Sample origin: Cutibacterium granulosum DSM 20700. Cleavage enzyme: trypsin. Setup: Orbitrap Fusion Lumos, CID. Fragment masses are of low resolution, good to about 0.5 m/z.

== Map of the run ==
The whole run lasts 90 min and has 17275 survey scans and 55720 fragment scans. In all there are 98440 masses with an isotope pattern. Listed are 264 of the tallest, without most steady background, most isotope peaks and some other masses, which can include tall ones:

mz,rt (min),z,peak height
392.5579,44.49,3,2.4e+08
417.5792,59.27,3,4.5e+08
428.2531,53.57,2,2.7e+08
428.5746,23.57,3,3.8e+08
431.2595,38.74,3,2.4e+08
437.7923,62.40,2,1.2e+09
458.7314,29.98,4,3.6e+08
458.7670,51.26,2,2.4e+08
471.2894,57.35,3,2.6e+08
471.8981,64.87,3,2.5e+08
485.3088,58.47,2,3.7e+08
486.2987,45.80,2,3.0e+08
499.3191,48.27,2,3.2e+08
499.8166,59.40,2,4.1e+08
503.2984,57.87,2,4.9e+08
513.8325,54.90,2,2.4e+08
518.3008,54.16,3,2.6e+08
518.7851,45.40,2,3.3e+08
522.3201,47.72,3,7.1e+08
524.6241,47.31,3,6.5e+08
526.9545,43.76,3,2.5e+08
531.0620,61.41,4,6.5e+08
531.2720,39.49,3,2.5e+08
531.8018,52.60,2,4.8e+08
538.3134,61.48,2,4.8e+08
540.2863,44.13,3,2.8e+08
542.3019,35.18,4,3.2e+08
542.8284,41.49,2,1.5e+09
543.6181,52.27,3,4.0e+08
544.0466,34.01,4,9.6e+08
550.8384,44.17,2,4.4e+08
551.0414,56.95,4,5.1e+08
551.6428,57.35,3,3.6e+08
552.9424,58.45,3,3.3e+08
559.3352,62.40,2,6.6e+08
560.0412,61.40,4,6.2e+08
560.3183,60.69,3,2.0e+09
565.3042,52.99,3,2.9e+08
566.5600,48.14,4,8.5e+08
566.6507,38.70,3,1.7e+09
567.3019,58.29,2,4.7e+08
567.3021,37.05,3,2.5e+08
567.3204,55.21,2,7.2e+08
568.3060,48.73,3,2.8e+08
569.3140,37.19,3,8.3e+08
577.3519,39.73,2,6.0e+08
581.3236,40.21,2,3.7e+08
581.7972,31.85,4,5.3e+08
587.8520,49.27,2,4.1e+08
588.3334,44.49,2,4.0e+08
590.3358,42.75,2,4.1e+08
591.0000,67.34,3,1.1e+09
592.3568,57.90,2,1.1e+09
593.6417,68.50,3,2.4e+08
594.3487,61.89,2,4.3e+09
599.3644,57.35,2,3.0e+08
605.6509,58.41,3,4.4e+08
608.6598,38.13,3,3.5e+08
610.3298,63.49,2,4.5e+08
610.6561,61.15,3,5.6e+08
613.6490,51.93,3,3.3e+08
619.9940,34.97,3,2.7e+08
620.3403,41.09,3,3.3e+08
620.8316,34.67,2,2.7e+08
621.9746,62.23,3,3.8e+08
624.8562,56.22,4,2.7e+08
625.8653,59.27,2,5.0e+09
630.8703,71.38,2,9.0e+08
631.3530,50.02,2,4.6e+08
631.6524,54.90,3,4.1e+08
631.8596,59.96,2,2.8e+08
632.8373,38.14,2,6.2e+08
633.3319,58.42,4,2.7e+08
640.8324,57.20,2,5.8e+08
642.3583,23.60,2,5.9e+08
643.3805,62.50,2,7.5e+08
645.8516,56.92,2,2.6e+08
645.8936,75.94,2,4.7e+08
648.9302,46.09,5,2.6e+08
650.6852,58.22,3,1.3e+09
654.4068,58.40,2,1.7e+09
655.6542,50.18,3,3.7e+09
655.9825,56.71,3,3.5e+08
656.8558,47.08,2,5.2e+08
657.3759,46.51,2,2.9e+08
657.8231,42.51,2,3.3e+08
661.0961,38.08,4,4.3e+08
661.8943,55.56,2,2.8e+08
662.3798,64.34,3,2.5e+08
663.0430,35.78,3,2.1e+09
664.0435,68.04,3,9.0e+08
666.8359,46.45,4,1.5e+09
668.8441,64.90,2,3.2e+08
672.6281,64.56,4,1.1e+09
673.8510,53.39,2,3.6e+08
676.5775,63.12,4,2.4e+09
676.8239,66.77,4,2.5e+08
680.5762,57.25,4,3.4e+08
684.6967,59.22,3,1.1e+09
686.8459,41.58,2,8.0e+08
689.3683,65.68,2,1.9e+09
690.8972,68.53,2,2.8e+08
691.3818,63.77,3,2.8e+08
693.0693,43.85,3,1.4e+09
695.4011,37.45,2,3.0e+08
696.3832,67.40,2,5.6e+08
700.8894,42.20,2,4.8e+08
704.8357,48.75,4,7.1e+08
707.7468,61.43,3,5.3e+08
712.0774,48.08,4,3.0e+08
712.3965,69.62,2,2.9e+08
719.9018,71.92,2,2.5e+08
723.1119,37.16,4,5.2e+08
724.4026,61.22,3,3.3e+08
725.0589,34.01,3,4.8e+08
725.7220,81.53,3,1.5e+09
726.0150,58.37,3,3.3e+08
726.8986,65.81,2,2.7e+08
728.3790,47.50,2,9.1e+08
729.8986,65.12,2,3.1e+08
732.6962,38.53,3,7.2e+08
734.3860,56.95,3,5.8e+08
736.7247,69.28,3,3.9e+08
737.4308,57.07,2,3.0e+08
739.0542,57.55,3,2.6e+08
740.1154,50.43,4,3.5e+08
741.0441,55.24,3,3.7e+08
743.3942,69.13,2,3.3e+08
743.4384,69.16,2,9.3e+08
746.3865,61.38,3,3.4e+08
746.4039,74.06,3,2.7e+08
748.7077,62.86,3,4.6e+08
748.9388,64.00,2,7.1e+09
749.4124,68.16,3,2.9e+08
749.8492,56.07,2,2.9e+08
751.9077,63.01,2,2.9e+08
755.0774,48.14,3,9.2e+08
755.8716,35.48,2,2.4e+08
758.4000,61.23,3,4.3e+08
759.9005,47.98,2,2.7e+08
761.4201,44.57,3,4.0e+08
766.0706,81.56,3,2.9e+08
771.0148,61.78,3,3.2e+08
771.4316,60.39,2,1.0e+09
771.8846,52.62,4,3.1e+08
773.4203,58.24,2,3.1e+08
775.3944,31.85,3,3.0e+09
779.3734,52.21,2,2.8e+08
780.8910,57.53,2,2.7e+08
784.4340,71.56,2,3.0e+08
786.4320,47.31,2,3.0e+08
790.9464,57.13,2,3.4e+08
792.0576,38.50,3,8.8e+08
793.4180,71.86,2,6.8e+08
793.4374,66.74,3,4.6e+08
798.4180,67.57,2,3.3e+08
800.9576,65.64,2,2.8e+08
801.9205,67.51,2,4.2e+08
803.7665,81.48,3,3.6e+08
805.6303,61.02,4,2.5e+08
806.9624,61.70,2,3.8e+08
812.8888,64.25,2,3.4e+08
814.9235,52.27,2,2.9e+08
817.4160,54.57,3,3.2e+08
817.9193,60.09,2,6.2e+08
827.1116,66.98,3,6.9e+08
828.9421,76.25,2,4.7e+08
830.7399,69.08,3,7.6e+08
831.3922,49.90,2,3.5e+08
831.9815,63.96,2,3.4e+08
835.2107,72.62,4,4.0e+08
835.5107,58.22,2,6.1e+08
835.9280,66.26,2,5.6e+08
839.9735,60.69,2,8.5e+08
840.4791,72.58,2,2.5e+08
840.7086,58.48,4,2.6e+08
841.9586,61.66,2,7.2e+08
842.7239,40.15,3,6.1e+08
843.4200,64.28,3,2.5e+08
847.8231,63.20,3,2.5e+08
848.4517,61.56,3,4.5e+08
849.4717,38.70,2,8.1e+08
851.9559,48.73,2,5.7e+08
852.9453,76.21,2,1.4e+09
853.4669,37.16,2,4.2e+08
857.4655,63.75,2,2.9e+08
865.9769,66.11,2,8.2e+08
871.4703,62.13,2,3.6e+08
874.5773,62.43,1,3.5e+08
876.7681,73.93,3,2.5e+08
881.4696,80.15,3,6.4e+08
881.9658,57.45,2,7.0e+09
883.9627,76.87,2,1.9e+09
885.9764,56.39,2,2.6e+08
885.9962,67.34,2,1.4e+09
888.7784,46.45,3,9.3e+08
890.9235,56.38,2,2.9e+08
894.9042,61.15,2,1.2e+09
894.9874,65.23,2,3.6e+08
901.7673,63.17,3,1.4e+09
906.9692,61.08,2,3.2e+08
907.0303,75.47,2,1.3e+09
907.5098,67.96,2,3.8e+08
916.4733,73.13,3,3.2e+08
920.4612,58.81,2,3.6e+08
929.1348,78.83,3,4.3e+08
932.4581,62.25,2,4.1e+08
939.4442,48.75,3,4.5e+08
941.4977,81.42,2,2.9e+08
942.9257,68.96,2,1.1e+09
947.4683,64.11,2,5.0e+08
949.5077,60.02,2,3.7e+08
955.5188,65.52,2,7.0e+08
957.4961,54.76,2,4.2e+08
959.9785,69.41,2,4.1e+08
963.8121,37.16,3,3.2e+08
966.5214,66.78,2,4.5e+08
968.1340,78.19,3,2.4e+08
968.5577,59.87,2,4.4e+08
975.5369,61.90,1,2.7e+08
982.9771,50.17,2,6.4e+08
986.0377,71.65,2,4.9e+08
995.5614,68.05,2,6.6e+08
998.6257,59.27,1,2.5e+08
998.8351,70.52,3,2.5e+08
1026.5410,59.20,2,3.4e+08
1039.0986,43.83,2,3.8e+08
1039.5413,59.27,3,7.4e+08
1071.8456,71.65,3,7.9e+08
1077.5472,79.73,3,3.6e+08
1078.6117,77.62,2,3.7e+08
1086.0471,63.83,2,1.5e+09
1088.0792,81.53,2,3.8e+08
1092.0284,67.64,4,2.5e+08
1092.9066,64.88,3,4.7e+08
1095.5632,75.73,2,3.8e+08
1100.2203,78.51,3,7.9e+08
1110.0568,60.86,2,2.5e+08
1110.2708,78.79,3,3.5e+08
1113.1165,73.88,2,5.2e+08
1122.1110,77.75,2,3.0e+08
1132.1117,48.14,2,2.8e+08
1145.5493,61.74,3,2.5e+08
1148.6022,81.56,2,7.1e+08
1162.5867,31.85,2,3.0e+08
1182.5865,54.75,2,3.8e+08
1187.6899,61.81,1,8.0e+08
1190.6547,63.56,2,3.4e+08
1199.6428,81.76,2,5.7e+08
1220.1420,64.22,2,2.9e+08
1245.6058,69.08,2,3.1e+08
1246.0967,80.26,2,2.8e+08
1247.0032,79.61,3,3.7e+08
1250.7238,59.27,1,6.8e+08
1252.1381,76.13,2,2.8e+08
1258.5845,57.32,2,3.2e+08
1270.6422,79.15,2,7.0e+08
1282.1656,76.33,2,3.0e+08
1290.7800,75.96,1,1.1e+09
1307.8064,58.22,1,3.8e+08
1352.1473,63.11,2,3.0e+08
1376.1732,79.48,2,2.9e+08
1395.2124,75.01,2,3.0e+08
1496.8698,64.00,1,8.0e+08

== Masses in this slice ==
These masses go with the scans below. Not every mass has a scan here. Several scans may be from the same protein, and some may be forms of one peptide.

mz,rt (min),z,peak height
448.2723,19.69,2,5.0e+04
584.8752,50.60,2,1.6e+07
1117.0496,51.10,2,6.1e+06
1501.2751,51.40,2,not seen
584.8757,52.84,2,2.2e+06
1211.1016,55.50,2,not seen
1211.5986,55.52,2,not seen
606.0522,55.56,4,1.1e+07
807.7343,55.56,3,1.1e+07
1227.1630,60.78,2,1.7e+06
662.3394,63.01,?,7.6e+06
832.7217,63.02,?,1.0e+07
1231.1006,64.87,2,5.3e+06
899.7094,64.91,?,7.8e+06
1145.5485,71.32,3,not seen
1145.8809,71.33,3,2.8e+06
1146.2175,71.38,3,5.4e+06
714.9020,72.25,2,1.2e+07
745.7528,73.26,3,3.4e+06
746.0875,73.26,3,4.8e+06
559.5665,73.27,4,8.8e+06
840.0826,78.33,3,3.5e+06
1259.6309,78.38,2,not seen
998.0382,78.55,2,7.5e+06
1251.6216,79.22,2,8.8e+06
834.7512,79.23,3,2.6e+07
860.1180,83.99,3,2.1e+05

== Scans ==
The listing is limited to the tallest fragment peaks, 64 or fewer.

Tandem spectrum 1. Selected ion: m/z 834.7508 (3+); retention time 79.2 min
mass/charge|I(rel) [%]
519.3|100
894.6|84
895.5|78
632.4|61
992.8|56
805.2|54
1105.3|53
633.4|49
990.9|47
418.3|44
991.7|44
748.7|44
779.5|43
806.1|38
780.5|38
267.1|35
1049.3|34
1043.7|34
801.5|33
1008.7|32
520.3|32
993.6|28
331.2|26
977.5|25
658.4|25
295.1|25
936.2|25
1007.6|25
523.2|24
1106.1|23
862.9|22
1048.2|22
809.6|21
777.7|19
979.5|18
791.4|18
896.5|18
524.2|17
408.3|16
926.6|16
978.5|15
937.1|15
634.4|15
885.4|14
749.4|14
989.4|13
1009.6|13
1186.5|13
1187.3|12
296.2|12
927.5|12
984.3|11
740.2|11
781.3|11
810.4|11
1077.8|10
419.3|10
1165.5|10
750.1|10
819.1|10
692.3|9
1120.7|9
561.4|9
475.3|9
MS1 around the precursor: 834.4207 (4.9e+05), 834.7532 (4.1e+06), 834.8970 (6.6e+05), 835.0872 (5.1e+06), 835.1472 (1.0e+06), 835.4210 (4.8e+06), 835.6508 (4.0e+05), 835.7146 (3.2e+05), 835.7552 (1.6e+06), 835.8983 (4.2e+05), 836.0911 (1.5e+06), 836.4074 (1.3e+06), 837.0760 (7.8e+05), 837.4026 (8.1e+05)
Proposed sequence: MYLDPQHPGVEDLLDFITSGVR
Confidence: 0.99
Peaks accounted for:
y5 519.3
y8 894.6
y6 632.4
b17++ 992.8
b14++ 805.2
y18++ 990.9
y4 418.3
b13++ 748.7
y7 779.5
a2 267.1
y5 isotope 520.3
y3 331.2
b2 295.1
b16++ 936.2
y9 1007.6
b4 523.2
b20-H2O++ 1106.1
y19++ 1048.2
y15++ 809.6
y21+++ 791.4
b3 408.3
b7 885.4
y21++ 1186.5
y4 isotope 419.3
y10 1120.7

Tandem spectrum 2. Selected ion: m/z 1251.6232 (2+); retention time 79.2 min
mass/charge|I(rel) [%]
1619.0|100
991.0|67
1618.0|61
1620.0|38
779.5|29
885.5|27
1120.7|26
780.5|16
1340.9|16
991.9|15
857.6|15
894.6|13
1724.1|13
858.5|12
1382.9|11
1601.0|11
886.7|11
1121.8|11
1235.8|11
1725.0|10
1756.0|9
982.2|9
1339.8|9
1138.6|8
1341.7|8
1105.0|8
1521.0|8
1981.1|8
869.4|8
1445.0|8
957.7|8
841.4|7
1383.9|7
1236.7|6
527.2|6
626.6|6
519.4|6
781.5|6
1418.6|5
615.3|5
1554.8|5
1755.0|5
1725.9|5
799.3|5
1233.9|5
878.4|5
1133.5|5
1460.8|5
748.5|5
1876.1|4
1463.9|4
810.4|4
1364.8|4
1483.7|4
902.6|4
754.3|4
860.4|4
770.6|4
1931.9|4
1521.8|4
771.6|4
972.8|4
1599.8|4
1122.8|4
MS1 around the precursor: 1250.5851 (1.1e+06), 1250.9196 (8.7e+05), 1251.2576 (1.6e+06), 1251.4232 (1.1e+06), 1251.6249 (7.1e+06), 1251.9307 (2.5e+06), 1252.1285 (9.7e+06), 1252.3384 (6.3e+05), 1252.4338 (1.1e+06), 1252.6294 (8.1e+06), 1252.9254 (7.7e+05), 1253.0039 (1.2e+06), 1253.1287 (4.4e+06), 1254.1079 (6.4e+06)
The same neutral mass as scan 1, at another charge and at about the same time. Shared peaks include that scan's b7, y5, y7, y8, y10 and y18++.
Proposed sequence: MYLDPQHPGVEDLLDFITSGVR
Confidence: 0.99
Peaks accounted for:
y18++ 991.0
y15 1618.0
y7 779.5
b7 885.5
y10 1120.7
y7 isotope 780.5
a7 857.6
y8 894.6
b15 1724.1
b12 1382.9
y15-NH3 1601.0
y10 isotope 1121.8
y11 1235.8
b15 isotope 1725.0
b10 1138.6
y20++ 1105.0
y14 1521.0
b12 isotope 1383.9
y11 isotope 1236.7
y5 519.4
y16 1755.0
b6 748.5
y13 1463.9
y14 isotope 1521.8

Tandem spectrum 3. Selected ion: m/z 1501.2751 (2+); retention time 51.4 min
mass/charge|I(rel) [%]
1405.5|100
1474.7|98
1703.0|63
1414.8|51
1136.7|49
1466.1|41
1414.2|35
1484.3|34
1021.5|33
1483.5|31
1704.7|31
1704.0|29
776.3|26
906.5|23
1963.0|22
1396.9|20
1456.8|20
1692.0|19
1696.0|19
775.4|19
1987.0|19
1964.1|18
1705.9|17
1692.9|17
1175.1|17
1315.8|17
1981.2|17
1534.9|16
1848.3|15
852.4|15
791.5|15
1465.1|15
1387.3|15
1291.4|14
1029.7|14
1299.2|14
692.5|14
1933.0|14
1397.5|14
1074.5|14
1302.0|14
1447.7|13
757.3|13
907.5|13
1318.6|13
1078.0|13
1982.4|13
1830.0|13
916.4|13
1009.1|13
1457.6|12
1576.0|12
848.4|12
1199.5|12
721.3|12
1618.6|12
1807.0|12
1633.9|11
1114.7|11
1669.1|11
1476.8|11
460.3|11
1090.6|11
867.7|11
Proposed sequence: SHGVVLVVDDDRRPLGLVSPDEADGIDR
Confidence: 0.90
Peaks accounted for:
b11 1136.7
b27++ 1414.2
b10 1021.5
b9 906.5
y18-H2O 1963.0
y14 1456.8
y7 775.4
y18-H2O isotope 1964.1
y18 1981.2
b8 791.5
b7 692.5
y10 1074.5
b9 isotope 907.5
y18 isotope 1982.4
y4 460.3

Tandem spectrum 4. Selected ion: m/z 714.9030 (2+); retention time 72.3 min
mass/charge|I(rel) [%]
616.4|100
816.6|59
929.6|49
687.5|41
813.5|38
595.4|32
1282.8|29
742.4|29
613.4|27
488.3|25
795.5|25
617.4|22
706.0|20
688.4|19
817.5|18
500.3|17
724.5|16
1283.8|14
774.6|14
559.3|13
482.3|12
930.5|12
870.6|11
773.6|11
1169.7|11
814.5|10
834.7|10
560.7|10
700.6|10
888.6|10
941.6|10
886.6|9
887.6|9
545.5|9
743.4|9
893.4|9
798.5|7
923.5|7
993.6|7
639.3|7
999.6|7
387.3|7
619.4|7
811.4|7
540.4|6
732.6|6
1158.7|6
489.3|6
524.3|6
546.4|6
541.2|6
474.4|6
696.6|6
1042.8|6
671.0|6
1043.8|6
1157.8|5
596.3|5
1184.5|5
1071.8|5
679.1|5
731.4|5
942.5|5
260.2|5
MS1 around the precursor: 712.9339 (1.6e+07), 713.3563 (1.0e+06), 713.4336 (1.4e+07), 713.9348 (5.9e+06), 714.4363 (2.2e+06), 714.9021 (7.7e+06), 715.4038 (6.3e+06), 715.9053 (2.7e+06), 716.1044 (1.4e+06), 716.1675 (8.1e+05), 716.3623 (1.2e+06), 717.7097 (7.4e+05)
Proposed sequence: GTLDLLEAGADIIK
Confidence: 0.99
Peaks accounted for:
y6 616.4
y8 816.6
y9 929.6
y7 687.5
b8 813.5
b6-H2O 595.4
b13 1282.8
b7 742.4
b6 613.4
y4 488.3
b8-H2O 795.5
y6 isotope 617.4
precursor-H2O++ 706.0
y7 isotope 688.4
y8 isotope 817.5
b5 500.3
b7-H2O 724.5
b13 isotope 1283.8
y5 559.3
b5-H2O 482.3
y9 isotope 930.5
b9 870.6
b12 1169.7
b8 isotope 814.5
b10 941.6
b7 isotope 743.4
y8-H2O 798.5
b10-H2O 923.5
b4 387.3
y4 isotope 489.3
y10 1042.8
y11 1157.8
b6-H2O isotope 596.3
b10 isotope 942.5
y2 260.2

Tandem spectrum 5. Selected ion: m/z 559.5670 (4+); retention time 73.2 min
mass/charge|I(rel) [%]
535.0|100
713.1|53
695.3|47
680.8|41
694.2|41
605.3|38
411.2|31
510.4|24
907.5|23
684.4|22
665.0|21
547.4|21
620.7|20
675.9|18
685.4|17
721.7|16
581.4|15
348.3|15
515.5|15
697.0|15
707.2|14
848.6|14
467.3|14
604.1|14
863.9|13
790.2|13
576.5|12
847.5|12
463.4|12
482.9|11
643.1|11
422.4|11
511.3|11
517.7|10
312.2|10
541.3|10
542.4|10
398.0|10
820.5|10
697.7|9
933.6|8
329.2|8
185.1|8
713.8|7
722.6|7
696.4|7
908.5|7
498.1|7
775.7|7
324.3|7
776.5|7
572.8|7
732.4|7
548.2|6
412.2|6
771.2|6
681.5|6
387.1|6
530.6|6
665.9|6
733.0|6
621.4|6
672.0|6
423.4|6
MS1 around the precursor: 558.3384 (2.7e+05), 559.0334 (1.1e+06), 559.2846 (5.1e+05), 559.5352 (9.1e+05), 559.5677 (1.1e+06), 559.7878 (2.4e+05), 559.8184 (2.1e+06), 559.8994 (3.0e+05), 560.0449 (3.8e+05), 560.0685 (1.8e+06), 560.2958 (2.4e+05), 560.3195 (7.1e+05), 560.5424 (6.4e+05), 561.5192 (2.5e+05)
Proposed sequence: VPILPHDAWLEGLVNAVVHR
Confidence: 0.99
Peaks accounted for:
y19+++ 713.1
y6 695.3
y18+++ 680.8
y16+++ 605.3
y3 411.2
y4 510.4
y8 907.5
b12++ 665.0
y10++ 547.4
b13++ 721.7
y5 581.4
y6++ 348.3
b9++ 515.5
y12++ 697.0
y11++ 604.1
y14++ 790.2
y9++ or y13-H2O+++ 482.9
b8++ 422.4
y4 isotope 511.3
y2 312.2
y7++ 398.0
b6++ 329.2
y6 isotope 696.4
y8 isotope 908.5
y7-H2O 776.5
y13++ 732.4
y3 isotope 412.2

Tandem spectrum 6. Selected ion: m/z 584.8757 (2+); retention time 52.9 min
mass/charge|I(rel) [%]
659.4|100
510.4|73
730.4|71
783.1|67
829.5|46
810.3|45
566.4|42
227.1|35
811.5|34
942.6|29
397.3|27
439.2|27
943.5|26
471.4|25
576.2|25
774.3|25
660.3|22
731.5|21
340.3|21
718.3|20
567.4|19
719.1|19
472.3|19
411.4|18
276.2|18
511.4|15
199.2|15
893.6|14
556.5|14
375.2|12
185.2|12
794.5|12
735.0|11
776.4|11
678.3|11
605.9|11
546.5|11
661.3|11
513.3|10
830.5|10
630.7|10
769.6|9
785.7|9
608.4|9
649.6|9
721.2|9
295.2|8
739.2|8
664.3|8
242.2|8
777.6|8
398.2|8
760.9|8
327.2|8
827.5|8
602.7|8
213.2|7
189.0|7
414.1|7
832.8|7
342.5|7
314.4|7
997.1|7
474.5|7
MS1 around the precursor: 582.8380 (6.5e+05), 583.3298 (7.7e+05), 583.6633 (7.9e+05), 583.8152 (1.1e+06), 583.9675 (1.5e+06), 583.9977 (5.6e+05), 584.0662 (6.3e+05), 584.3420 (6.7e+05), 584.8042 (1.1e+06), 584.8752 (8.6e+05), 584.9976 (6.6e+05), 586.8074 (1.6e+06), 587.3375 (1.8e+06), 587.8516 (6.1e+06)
Proposed sequence: ILIVAGNIVTR
Confidence: 0.99
Peaks accounted for:
y6 659.4
b5 510.4
y7 730.4
y8 829.5
b2 227.1
y9 942.6
b4 439.2
y4-NH3 471.4
precursor-H2O++ 576.2
y6 isotope 660.3
y7 isotope 731.5
b3 340.3
a4 411.4
y2 276.2
b5 isotope 511.4
a2 199.2
b9 893.6
y3 375.2
b8 794.5
b8-H2O 776.4
y8 isotope 830.5

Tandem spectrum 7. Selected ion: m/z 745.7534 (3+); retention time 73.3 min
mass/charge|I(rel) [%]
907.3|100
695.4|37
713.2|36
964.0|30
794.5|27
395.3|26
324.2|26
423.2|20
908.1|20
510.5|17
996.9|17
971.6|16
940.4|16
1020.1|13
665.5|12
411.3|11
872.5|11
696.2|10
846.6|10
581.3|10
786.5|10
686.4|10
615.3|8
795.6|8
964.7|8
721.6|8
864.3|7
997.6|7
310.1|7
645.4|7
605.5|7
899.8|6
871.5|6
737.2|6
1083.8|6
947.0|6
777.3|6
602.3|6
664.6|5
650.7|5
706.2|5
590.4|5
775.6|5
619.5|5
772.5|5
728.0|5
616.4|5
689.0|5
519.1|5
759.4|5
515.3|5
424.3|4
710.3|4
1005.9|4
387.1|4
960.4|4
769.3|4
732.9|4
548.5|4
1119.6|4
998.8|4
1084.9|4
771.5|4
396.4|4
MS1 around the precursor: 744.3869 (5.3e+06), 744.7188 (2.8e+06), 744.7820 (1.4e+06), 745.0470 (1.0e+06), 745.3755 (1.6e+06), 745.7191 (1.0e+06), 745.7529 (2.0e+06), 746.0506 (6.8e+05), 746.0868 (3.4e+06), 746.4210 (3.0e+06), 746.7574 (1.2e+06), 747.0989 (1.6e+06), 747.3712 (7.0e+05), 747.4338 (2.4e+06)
The same neutral mass as scan 5, at another charge and at about the same time. The peaks in common include scan 5's b13++, y3, y4, y5, y6 and y19+++.
Proposed sequence: VPILPHDAWLEGLVNAVVHR
Confidence: 0.99
Peaks accounted for:
y16++ 907.3
y6 695.4
y19+++ 713.2
y17++ 964.0
y7 794.5
a4 395.3
b4 423.2
y4 510.5
y18++ 1020.1
y3 411.3
y6 isotope 696.2
y5 581.3
y7 isotope 795.6
b13++ 721.6
b3 310.1
b7 772.5
b4 isotope 424.3

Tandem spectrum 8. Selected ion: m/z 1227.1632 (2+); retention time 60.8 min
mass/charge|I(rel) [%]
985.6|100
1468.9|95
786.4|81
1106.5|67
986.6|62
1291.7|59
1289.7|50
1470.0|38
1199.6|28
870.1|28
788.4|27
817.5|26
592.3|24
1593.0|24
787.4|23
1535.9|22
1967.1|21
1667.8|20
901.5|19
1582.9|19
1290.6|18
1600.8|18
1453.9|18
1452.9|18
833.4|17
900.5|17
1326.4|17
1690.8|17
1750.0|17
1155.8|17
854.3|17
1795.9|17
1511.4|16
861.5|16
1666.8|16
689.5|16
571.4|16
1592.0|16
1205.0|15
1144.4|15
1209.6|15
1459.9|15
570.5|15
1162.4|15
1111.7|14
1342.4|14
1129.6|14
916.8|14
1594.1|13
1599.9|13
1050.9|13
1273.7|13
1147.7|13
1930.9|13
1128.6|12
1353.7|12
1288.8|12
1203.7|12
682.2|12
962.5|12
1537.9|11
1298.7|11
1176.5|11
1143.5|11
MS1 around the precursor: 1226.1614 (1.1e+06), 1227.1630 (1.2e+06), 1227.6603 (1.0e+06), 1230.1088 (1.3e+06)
Proposed sequence: IEITSPGRFPGVVDTNNPLAISR
Confidence: 0.90
Peaks accounted for:
y9 985.6
b14 1468.9
y21++ 1106.5
y9 isotope 986.6
b14 isotope 1470.0
y11 1199.6
b16-NH3 isotope 1667.8
y15-NH3 1582.9
y14 isotope 1453.9
y14 1452.9
b11 1155.8
b16-NH3 1666.8
y15 1599.9
b13 1353.7
y12 1298.7

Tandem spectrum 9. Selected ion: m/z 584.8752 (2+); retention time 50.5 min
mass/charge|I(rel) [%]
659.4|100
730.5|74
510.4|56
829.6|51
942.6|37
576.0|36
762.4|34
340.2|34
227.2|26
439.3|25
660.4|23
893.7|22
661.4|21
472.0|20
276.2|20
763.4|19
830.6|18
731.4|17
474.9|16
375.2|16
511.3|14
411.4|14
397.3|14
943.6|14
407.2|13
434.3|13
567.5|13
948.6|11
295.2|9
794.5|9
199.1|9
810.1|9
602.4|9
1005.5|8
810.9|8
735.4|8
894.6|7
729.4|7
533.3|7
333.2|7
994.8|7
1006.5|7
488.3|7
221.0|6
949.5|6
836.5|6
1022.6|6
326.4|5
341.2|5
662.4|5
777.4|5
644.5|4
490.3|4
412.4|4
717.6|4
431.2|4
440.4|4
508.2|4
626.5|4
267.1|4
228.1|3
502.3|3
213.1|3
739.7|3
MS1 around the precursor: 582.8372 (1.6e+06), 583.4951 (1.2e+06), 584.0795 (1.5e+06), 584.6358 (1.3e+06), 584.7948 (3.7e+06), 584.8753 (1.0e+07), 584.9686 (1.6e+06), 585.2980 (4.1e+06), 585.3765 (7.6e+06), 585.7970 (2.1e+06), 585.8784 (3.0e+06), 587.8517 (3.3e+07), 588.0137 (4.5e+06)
Same precursor as scan 6, but 2 min earlier. Recurring here: scan 6's b8, b9, y2, y3, y6, y7, y8 and y9.
Proposed sequence: ILIVAGNIVTR
Confidence: 0.99
Peaks accounted for:
y6 659.4
y7 730.5
b5 510.4
y8 829.6
y9 942.6
precursor-H2O++ 576.0
b3 340.2
b2 227.2
b4 439.3
y6 isotope 660.4
b9 893.7
y9++ 472.0
y2 276.2
y8 isotope 830.6
y7 isotope 731.4
y3 375.2
b5 isotope 511.3
a4 411.4
y9 isotope 943.6
b6 567.5
b8 794.5
a2 199.1
y5 602.4
b9 isotope 894.6
b10 994.8
y4 488.3
b4 isotope 440.4

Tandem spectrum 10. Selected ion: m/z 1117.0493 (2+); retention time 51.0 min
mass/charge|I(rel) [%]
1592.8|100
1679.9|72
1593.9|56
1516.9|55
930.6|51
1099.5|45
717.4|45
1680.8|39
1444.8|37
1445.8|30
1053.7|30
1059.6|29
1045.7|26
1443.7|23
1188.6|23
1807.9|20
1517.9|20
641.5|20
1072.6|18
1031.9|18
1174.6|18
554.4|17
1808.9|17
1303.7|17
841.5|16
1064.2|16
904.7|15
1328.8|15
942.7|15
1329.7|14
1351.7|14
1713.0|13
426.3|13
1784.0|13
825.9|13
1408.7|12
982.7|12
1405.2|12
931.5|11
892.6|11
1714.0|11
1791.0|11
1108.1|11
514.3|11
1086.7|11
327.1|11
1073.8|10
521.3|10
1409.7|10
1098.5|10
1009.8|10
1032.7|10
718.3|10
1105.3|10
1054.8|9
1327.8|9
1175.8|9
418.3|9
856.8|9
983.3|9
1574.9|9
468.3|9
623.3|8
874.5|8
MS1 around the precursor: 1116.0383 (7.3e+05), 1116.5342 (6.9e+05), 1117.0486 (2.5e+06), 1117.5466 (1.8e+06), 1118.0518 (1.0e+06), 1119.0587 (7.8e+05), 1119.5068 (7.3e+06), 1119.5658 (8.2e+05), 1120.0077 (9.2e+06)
Proposed sequence: AVVGVQSPSGYEEGRPVASSWA
Confidence: 0.99
Peaks accounted for:
y15 1592.8
y16 1679.9
y15 isotope 1593.9
b15 1516.9
y9 930.6
y7 717.4
y16 isotope 1680.8
y10 1059.6
b11 1045.7
y11 1188.6
y17 1807.9
b15 isotope 1517.9
b7 641.5
b21++ or y21-H2O++ 1072.6
b12 1174.6
b6 554.4
y17 isotope 1808.9
b13 1303.7
y17++ 904.7
y12 1351.7
b17 1713.0
b5 426.3
b18 1784.0
y13 1408.7
y19++ 982.7
y9 isotope 931.5
b18++ 892.6
b17 isotope 1714.0
precursor-H2O++ 1108.1
y5 521.3
y13 isotope 1409.7
y7 isotope 718.3
b12 isotope 1175.8

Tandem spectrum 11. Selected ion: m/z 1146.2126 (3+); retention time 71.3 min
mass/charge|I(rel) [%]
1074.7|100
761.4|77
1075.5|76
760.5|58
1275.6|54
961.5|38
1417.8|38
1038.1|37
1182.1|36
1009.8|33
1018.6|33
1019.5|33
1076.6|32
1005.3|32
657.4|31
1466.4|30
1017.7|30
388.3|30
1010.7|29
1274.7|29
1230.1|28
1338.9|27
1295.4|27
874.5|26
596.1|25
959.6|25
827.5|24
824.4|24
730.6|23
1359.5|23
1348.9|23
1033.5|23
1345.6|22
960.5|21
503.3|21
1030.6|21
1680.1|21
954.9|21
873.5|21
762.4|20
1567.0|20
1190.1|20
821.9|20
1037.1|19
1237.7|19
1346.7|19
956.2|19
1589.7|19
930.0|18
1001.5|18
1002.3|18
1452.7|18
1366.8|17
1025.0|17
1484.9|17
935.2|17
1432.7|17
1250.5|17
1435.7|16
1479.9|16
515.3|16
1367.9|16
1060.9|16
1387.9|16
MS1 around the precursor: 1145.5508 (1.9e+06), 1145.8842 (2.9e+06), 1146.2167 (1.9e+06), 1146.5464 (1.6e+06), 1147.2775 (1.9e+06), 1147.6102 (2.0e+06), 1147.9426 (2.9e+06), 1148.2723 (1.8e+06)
Proposed sequence: MQTGVGRPQFSAVLEC[+57.0215]ADAAAEAGGSIWADGGVR picked at isotope +2
Confidence: 0.65
Could also be: MQTGVGRPQ[+0.9840]FSAVLEC[+57.0215]ADAAAEAGGSIWADGGVR picked at isotope +1 (0.10); MQ[+0.9840]TGVGRPQFSAVLEC[+57.0215]ADAAAEAGGSIWADGGVR picked at isotope +1 (0.10)
A deamidated peptide is hard to tell from a heavier isotope of the unmodified one.
Peaks accounted for, assuming the first:
y11 1074.7
y11 isotope 1075.5
y7 760.5
y10 1017.7
y4 388.3
y13 1274.7
b8 827.5
b7 730.6
y14 1345.6
y5 503.3
y28+++ 954.9
y8 873.5
y14 isotope 1346.7

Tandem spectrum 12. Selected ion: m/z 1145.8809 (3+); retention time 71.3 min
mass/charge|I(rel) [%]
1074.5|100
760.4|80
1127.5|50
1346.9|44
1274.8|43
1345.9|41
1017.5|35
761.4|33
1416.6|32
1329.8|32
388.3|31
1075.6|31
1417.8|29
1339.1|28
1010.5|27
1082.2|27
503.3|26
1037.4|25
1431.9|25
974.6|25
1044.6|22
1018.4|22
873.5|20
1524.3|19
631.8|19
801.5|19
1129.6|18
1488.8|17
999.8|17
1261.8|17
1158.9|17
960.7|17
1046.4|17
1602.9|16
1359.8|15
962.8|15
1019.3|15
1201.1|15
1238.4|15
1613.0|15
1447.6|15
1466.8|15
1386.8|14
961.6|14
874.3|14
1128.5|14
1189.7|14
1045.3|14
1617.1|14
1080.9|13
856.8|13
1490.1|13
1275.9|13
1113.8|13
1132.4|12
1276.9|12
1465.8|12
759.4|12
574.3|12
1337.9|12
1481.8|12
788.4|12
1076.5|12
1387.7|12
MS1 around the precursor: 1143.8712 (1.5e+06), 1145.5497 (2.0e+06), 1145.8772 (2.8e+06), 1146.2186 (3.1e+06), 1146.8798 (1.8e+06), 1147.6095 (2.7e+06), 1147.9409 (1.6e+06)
Proposed sequence: MQTGVGRPQFSAVLEC[+57.0215]ADAAAEAGGSIWADGGVR picked at isotope +1
Confidence: 0.40
Peaks accounted for:
y11 1074.5
y7 760.4
y13 1274.8
y14 1345.9
y10 1017.5
y7 isotope 761.4
y15 1416.6
y4 388.3
y11 isotope 1075.6
y5 503.3
b18++ 974.6
y10 isotope 1018.4
y8 873.5
b30++ 1524.3
b15++ 801.5
y9 960.7
y17 1602.9
b13 1359.8
b25++ 1238.4
b29++ 1466.8
b11 1189.7
b21++ 1080.9
y13 isotope 1275.9
y6 or b6 574.3

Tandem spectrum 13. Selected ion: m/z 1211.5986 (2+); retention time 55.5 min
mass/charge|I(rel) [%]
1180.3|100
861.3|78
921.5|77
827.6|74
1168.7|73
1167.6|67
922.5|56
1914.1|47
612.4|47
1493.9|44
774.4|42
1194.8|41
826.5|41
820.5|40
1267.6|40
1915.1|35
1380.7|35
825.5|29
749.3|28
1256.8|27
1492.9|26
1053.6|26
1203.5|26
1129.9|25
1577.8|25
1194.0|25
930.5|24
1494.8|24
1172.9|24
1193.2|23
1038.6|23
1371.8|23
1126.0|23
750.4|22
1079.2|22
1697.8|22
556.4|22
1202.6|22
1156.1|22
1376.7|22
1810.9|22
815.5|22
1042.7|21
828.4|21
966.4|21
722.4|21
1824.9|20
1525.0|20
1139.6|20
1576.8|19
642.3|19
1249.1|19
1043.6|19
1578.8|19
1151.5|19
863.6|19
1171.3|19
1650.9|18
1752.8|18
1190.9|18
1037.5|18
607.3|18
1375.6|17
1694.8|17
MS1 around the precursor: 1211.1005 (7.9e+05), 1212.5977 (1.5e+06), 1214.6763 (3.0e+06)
Proposed sequence: ATALLEAGSDLLVMDTAHGHQ[+0.9840]DR
Confidence: 0.65
Could also be: ATALLEAGSDLLVMDTAHGHQDR picked at isotope +1 (0.25)
A deamidated peptide is hard to tell from a heavier isotope of the unmodified one.
Peaks accounted for, assuming the first:
y10 1168.7
y13 1493.9
y11 1267.6
y12 1380.7
y13 isotope 1494.8
y21++ 1126.0
y4 556.4
precursor-H2O++ 1202.6
b11 1042.7
a7 642.3
y10-NH3 1151.5
y16 1752.8
y9 1037.5

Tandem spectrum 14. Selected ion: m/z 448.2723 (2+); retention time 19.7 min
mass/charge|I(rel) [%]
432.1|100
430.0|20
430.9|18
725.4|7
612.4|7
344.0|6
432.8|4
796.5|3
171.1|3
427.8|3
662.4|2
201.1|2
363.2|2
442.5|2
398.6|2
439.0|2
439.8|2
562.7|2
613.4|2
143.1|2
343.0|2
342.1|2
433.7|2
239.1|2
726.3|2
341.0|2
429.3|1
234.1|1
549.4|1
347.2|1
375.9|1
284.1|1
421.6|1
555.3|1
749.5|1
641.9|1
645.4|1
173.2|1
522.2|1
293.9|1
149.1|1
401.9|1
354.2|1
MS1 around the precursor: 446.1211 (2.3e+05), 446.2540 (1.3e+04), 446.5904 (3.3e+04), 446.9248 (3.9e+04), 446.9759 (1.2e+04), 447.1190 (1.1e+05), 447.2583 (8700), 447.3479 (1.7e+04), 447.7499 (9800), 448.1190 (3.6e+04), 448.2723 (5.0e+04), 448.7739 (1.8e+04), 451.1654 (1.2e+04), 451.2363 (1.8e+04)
Proposed sequence: none found

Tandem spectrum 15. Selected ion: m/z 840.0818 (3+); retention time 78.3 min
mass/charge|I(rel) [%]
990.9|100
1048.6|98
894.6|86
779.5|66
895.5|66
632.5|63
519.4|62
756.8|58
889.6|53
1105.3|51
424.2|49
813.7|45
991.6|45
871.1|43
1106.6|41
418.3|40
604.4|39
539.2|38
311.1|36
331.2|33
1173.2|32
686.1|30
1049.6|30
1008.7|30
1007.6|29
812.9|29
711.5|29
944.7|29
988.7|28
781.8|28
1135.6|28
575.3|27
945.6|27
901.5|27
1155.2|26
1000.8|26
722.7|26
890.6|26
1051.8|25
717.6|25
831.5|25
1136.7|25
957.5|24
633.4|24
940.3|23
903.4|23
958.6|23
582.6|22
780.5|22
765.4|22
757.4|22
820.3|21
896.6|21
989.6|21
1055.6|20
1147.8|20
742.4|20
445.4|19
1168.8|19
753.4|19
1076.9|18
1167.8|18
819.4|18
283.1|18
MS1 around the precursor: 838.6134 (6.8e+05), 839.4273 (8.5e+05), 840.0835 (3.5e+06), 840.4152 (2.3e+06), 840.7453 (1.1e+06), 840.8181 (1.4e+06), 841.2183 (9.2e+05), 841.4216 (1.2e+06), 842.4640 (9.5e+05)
Against scan 2, this peptide measures about 15.99 Da heavier. Shared peaks include that scan's y5, y7, y8 and y18++. Moved by the same mass: scan 2's b7 to 901.5.
Proposed sequence: M[+15.9949]YLDPQHPGVEDLLDFITSGVR
Confidence: 0.99
Peaks accounted for:
y18++ 990.9
y8 894.6
y7 779.5
y6 632.5
y5 519.4
b13++ 756.8
b3 424.2
b17-H2O++ 991.6
y4 418.3
b4 539.2
b2 311.1
y3 331.2
y9 1007.6
b14++ 812.9
b7 901.5
b17++ 1000.8
y6 isotope 633.4
y7 isotope 780.5
b9 1055.6
a2 283.1

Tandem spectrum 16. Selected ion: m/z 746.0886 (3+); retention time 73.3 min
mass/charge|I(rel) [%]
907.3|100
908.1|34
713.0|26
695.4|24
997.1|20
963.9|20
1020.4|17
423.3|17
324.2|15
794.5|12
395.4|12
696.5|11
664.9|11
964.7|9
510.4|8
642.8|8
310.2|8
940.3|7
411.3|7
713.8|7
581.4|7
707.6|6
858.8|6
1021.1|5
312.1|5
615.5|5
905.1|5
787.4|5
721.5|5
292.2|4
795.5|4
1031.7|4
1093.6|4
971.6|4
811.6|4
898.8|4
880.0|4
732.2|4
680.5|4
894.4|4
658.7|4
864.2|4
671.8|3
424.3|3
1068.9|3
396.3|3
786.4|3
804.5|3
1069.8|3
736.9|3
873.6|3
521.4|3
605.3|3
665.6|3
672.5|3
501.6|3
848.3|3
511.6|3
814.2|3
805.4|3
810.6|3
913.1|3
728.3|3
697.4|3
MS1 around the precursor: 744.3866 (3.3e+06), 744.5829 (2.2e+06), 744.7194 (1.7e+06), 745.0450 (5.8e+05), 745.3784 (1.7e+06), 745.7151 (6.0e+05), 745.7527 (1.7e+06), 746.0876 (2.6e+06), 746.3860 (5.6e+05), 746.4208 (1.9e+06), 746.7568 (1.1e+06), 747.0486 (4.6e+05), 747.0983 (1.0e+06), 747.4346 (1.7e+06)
Proposed sequence: VPILPHDAWLEGLVNAVVHR picked at isotope +1
Confidence: 0.85
Could also be: VPILPHDAWLEGLVN[+0.9840]AVVHR (0.15)
A deamidated peptide is hard to tell from a heavier isotope of the unmodified one.
Peaks accounted for, assuming the first:
y16++ 907.3
y6 695.4
y17++ 963.9
y18++ 1020.4
b4 423.3
y7 794.5
a4 395.4
y6 isotope 696.5
b12++ 664.9
y4 510.4
b3 310.2
y3 411.3
y5 581.4
y2 312.1
b13++ 721.5
b3-H2O 292.2
y7 isotope 795.5
y10 1093.6
b4 isotope 424.3
y4 isotope 511.6
b17++ 913.1

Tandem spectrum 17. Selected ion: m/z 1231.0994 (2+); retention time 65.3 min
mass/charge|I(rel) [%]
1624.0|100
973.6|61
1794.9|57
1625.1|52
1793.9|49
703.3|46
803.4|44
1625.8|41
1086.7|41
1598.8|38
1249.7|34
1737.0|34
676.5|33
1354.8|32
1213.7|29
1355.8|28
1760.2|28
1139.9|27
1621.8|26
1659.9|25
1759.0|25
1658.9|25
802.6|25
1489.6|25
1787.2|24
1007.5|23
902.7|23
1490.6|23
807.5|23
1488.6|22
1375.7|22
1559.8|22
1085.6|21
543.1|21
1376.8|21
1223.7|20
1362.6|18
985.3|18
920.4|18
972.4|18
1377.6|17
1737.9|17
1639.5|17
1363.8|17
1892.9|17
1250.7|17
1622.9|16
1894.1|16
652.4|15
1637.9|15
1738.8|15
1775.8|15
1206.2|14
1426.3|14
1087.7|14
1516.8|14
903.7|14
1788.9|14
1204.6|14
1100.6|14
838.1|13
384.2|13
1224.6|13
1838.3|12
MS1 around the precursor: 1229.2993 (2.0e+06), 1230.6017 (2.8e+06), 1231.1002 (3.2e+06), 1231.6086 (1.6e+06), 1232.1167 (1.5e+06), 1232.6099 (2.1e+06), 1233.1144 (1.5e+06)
Proposed sequence: none found

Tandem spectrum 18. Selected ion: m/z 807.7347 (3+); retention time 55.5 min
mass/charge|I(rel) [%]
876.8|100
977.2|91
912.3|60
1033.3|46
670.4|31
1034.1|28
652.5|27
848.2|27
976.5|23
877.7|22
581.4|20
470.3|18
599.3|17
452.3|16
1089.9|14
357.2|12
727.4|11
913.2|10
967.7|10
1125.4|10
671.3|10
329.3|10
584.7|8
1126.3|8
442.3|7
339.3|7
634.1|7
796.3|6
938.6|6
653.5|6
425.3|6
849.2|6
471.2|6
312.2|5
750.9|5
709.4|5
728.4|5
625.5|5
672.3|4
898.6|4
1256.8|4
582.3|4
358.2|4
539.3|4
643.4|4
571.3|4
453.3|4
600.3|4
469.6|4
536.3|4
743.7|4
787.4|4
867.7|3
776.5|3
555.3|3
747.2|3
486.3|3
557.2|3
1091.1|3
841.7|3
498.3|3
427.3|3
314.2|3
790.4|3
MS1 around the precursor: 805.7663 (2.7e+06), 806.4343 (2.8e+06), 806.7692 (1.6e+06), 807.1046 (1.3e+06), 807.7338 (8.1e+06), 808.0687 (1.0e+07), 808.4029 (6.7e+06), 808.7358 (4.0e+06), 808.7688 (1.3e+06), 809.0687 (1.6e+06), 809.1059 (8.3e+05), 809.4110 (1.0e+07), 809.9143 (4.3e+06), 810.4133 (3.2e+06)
Proposed sequence: ATALLEAGSDLLVMDTAHGHQDR
Confidence: 0.99
Peaks accounted for:
y16++ 876.8
y17++ 912.3
y19++ 1033.3
b7 670.4
b7-H2O 652.5
y15++ 848.2
y18++ 976.5
b6-H2O 581.4
b5 470.3
b6 599.3
b5-H2O 452.3
y20++ 1089.9
b4 357.2
b8 727.4
y21++ 1125.4
b7 isotope 671.3
a4 329.3
a5 442.3
b7-H2O isotope 653.5
b5 isotope 471.2
b15++ 750.9
b8-H2O 709.4
b8 isotope 728.4
b6-H2O isotope 582.3
b4 isotope 358.2
a6 571.3
b5-H2O isotope 453.3
b6 isotope 600.3
y4 555.3

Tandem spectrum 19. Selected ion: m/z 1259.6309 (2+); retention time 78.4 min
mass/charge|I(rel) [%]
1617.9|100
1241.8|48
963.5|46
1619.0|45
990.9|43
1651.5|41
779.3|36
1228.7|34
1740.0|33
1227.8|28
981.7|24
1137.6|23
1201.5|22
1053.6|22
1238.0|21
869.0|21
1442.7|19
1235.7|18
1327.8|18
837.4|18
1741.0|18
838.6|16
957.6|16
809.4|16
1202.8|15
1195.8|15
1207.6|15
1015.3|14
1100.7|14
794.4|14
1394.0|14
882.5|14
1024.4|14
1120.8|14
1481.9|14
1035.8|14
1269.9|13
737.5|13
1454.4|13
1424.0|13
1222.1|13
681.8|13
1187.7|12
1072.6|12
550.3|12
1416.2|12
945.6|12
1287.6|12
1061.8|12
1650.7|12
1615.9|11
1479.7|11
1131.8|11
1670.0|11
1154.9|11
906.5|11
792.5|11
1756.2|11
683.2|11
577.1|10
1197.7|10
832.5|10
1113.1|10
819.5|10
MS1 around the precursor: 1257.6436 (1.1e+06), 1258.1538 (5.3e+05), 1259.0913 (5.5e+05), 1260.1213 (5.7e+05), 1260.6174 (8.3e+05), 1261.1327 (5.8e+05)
Compared with scan 2, this peptide measures about 16.02 Da heavier. The peaks in common include that scan's y7, y10, y11, y15 and y18++. Shifted by that mass: that scan's b15 to 1740.0.
Proposed sequence: M[+15.9949]YLDPQHPGVEDLLDFITSGVR
Confidence: 0.90
Peaks accounted for:
y15 1617.9
y15 isotope 1619.0
y18++ 990.9
y7 779.3
b15 1740.0
b10-NH3 1137.6
y11 1235.7
b15 isotope 1741.0
y10 1120.8
y12++ 683.2

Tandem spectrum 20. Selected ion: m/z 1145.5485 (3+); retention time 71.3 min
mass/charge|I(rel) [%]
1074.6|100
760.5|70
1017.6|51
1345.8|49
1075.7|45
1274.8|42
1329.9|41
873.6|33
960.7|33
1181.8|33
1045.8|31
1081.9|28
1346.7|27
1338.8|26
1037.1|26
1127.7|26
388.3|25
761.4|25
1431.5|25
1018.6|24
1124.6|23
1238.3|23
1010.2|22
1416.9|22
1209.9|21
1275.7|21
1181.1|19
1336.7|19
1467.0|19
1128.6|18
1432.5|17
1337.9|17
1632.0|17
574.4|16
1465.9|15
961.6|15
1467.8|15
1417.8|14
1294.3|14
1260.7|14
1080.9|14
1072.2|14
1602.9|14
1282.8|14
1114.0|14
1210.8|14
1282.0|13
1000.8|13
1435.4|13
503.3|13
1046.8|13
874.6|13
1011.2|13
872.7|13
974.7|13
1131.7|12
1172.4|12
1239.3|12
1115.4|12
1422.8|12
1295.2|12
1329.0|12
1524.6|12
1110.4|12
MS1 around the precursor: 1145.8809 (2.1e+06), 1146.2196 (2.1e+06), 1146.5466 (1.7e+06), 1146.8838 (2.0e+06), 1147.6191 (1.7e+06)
Proposed sequence: MQTGVGRPQFSAVLEC[+57.0215]ADAAAEAGGSIWADGGVR
Confidence: 0.90
Peaks accounted for:
y11 1074.6
y7 760.5
y10 1017.6
y14 1345.8
y11 isotope 1075.7
y13 1274.8
y8 873.6
y9 960.7
b20++ 1045.8
y14 isotope 1346.7
y4 388.3
y7 isotope 761.4
y28++ or b28++ 1431.5
y10 isotope 1018.6
b25++ 1238.3
b19++ 1010.2
y15 1416.9
b24++ 1209.9
y13 isotope 1275.7
b23++ 1181.1
b29++ 1467.0
y6 or b6 574.4
y9 isotope 961.6
y15 isotope 1417.8
b12 1260.7
b21-H2O++ 1072.2
y17 1602.9
b26++ 1282.0
y5 503.3
y8 isotope 874.6
b18++ 974.7
b23-H2O++ 1172.4
b30++ 1524.6

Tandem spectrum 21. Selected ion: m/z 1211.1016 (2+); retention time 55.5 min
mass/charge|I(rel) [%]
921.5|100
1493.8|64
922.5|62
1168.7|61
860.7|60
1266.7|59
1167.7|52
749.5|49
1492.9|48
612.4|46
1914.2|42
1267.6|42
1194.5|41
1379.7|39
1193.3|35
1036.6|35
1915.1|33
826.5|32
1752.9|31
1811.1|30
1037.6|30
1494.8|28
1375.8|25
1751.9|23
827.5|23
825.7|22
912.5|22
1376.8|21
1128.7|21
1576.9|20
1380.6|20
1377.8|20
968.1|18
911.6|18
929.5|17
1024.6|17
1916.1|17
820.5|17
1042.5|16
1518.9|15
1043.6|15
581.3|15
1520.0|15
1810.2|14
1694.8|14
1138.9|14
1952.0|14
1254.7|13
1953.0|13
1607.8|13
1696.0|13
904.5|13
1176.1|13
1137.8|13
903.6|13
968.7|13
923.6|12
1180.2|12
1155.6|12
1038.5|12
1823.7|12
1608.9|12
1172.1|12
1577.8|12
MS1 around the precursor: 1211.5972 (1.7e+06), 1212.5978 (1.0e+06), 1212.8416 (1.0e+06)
Proposed sequence: ATALLEAGSDLLVMDTAHGHQDR
Confidence: 0.99
Peaks accounted for:
y8 921.5
y8 isotope 922.5
y11 1266.7
y10 1167.7
y6 749.5
y13 1492.9
y5 612.4
y11 isotope 1267.6
y12 1379.7
y9 1036.6
y16 isotope 1752.9
y16 1751.9
y12 isotope 1380.6
b10-H2O 911.6
b10 929.5
b11-H2O 1024.6
y7 820.5
b11 1042.5
b6-H2O 581.3
b18 1810.2
y15 1694.8
y18 1952.0
b13 1254.7
y18 isotope 1953.0
y14 1607.8
y15 isotope 1696.0
y8-NH3 904.5
b12-H2O 1137.8
b12 1155.6
y14 isotope 1608.9

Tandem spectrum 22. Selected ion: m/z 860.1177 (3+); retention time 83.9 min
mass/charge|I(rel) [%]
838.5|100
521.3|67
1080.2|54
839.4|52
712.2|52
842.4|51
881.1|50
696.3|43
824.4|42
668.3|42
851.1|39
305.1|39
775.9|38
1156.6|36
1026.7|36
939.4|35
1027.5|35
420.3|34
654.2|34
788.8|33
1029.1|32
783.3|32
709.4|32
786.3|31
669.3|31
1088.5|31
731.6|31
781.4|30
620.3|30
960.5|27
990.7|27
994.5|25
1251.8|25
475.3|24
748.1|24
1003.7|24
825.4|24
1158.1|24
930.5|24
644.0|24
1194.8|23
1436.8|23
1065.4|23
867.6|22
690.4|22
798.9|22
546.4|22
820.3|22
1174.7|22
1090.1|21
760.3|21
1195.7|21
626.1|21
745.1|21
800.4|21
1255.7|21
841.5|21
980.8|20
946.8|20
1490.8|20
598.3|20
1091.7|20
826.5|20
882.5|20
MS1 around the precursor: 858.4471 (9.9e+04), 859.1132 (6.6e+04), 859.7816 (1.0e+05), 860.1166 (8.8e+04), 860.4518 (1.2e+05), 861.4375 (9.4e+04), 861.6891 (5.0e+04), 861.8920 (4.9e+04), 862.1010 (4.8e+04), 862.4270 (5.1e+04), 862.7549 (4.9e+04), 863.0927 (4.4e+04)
Proposed sequence: unassigned

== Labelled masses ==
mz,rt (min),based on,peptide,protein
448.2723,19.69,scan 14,unlabelled,-
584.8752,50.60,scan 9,ILIVAGNIVTR,guaB1
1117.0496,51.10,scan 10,AVVGVQSPSGYEEGRPVASSWA,guaB1
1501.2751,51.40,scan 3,SHGVVLVVDDDRRPLGLVSPDEADGIDR,guaB1
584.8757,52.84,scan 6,ILIVAGNIVTR,guaB1
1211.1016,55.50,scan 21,ATALLEAGSDLLVMDTAHGHQDR,guaB1
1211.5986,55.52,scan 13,ATALLEAGSDLLVMDTAHGHQ[+0.9840]DR (uncertain),guaB1
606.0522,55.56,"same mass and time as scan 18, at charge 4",ATALLEAGSDLLVMDTAHGHQDR,guaB1
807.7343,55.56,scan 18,ATALLEAGSDLLVMDTAHGHQDR,guaB1
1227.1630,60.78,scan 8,IEITSPGRFPGVVDTNNPLAISR,Divergent AAA domain-containing protein (U1F676)
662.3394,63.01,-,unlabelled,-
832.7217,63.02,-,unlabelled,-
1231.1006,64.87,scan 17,unlabelled,-
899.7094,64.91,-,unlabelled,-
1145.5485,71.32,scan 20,MQTGVGRPQFSAVLEC[+57.0215]ADAAAEAGGSIWADGGVR,guaB1
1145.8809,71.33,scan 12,MQTGVGRPQFSAVLEC[+57.0215]ADAAAEAGGSIWADGGVR picked at isotope +1 (only a guess),"guaB1, if the peptide is right"
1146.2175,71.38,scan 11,MQTGVGRPQFSAVLEC[+57.0215]ADAAAEAGGSIWADGGVR picked at isotope +2 (uncertain),guaB1
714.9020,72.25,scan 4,GTLDLLEAGADIIK,guaB1
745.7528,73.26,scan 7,VPILPHDAWLEGLVNAVVHR,Divergent AAA domain-containing protein (U1F676)
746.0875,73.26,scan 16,VPILPHDAWLEGLVNAVVHR picked at isotope +1,Divergent AAA domain-containing protein (U1F676)
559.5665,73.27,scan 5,VPILPHDAWLEGLVNAVVHR,Divergent AAA domain-containing protein (U1F676)
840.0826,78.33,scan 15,M[+15.9949]YLDPQHPGVEDLLDFITSGVR,guaB1
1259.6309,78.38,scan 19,M[+15.9949]YLDPQHPGVEDLLDFITSGVR,guaB1
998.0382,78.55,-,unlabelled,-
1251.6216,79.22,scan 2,MYLDPQHPGVEDLLDFITSGVR,guaB1
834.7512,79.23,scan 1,MYLDPQHPGVEDLLDFITSGVR,guaB1
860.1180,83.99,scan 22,unlabelled,-

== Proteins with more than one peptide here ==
- Scans 1, 2, 3, 4, 6, 9, 10, 11, 13, 15, 18, 19, 20 and 21: 7 peptides of GMP reductase (guaB1, A0A9X5LTA2). These scans cover residues 118-145, 231-253, 276-286, 288-301, 314-347, 427-448 and 466-487 of its 487 residues. Scan 12 may belong here too.
- Scans 5, 7, 8 and 16: 2 peptides of Divergent AAA domain-containing protein (H641_09937, U1F676). These scans cover residues 274-293 and 311-333 of its 426 residues.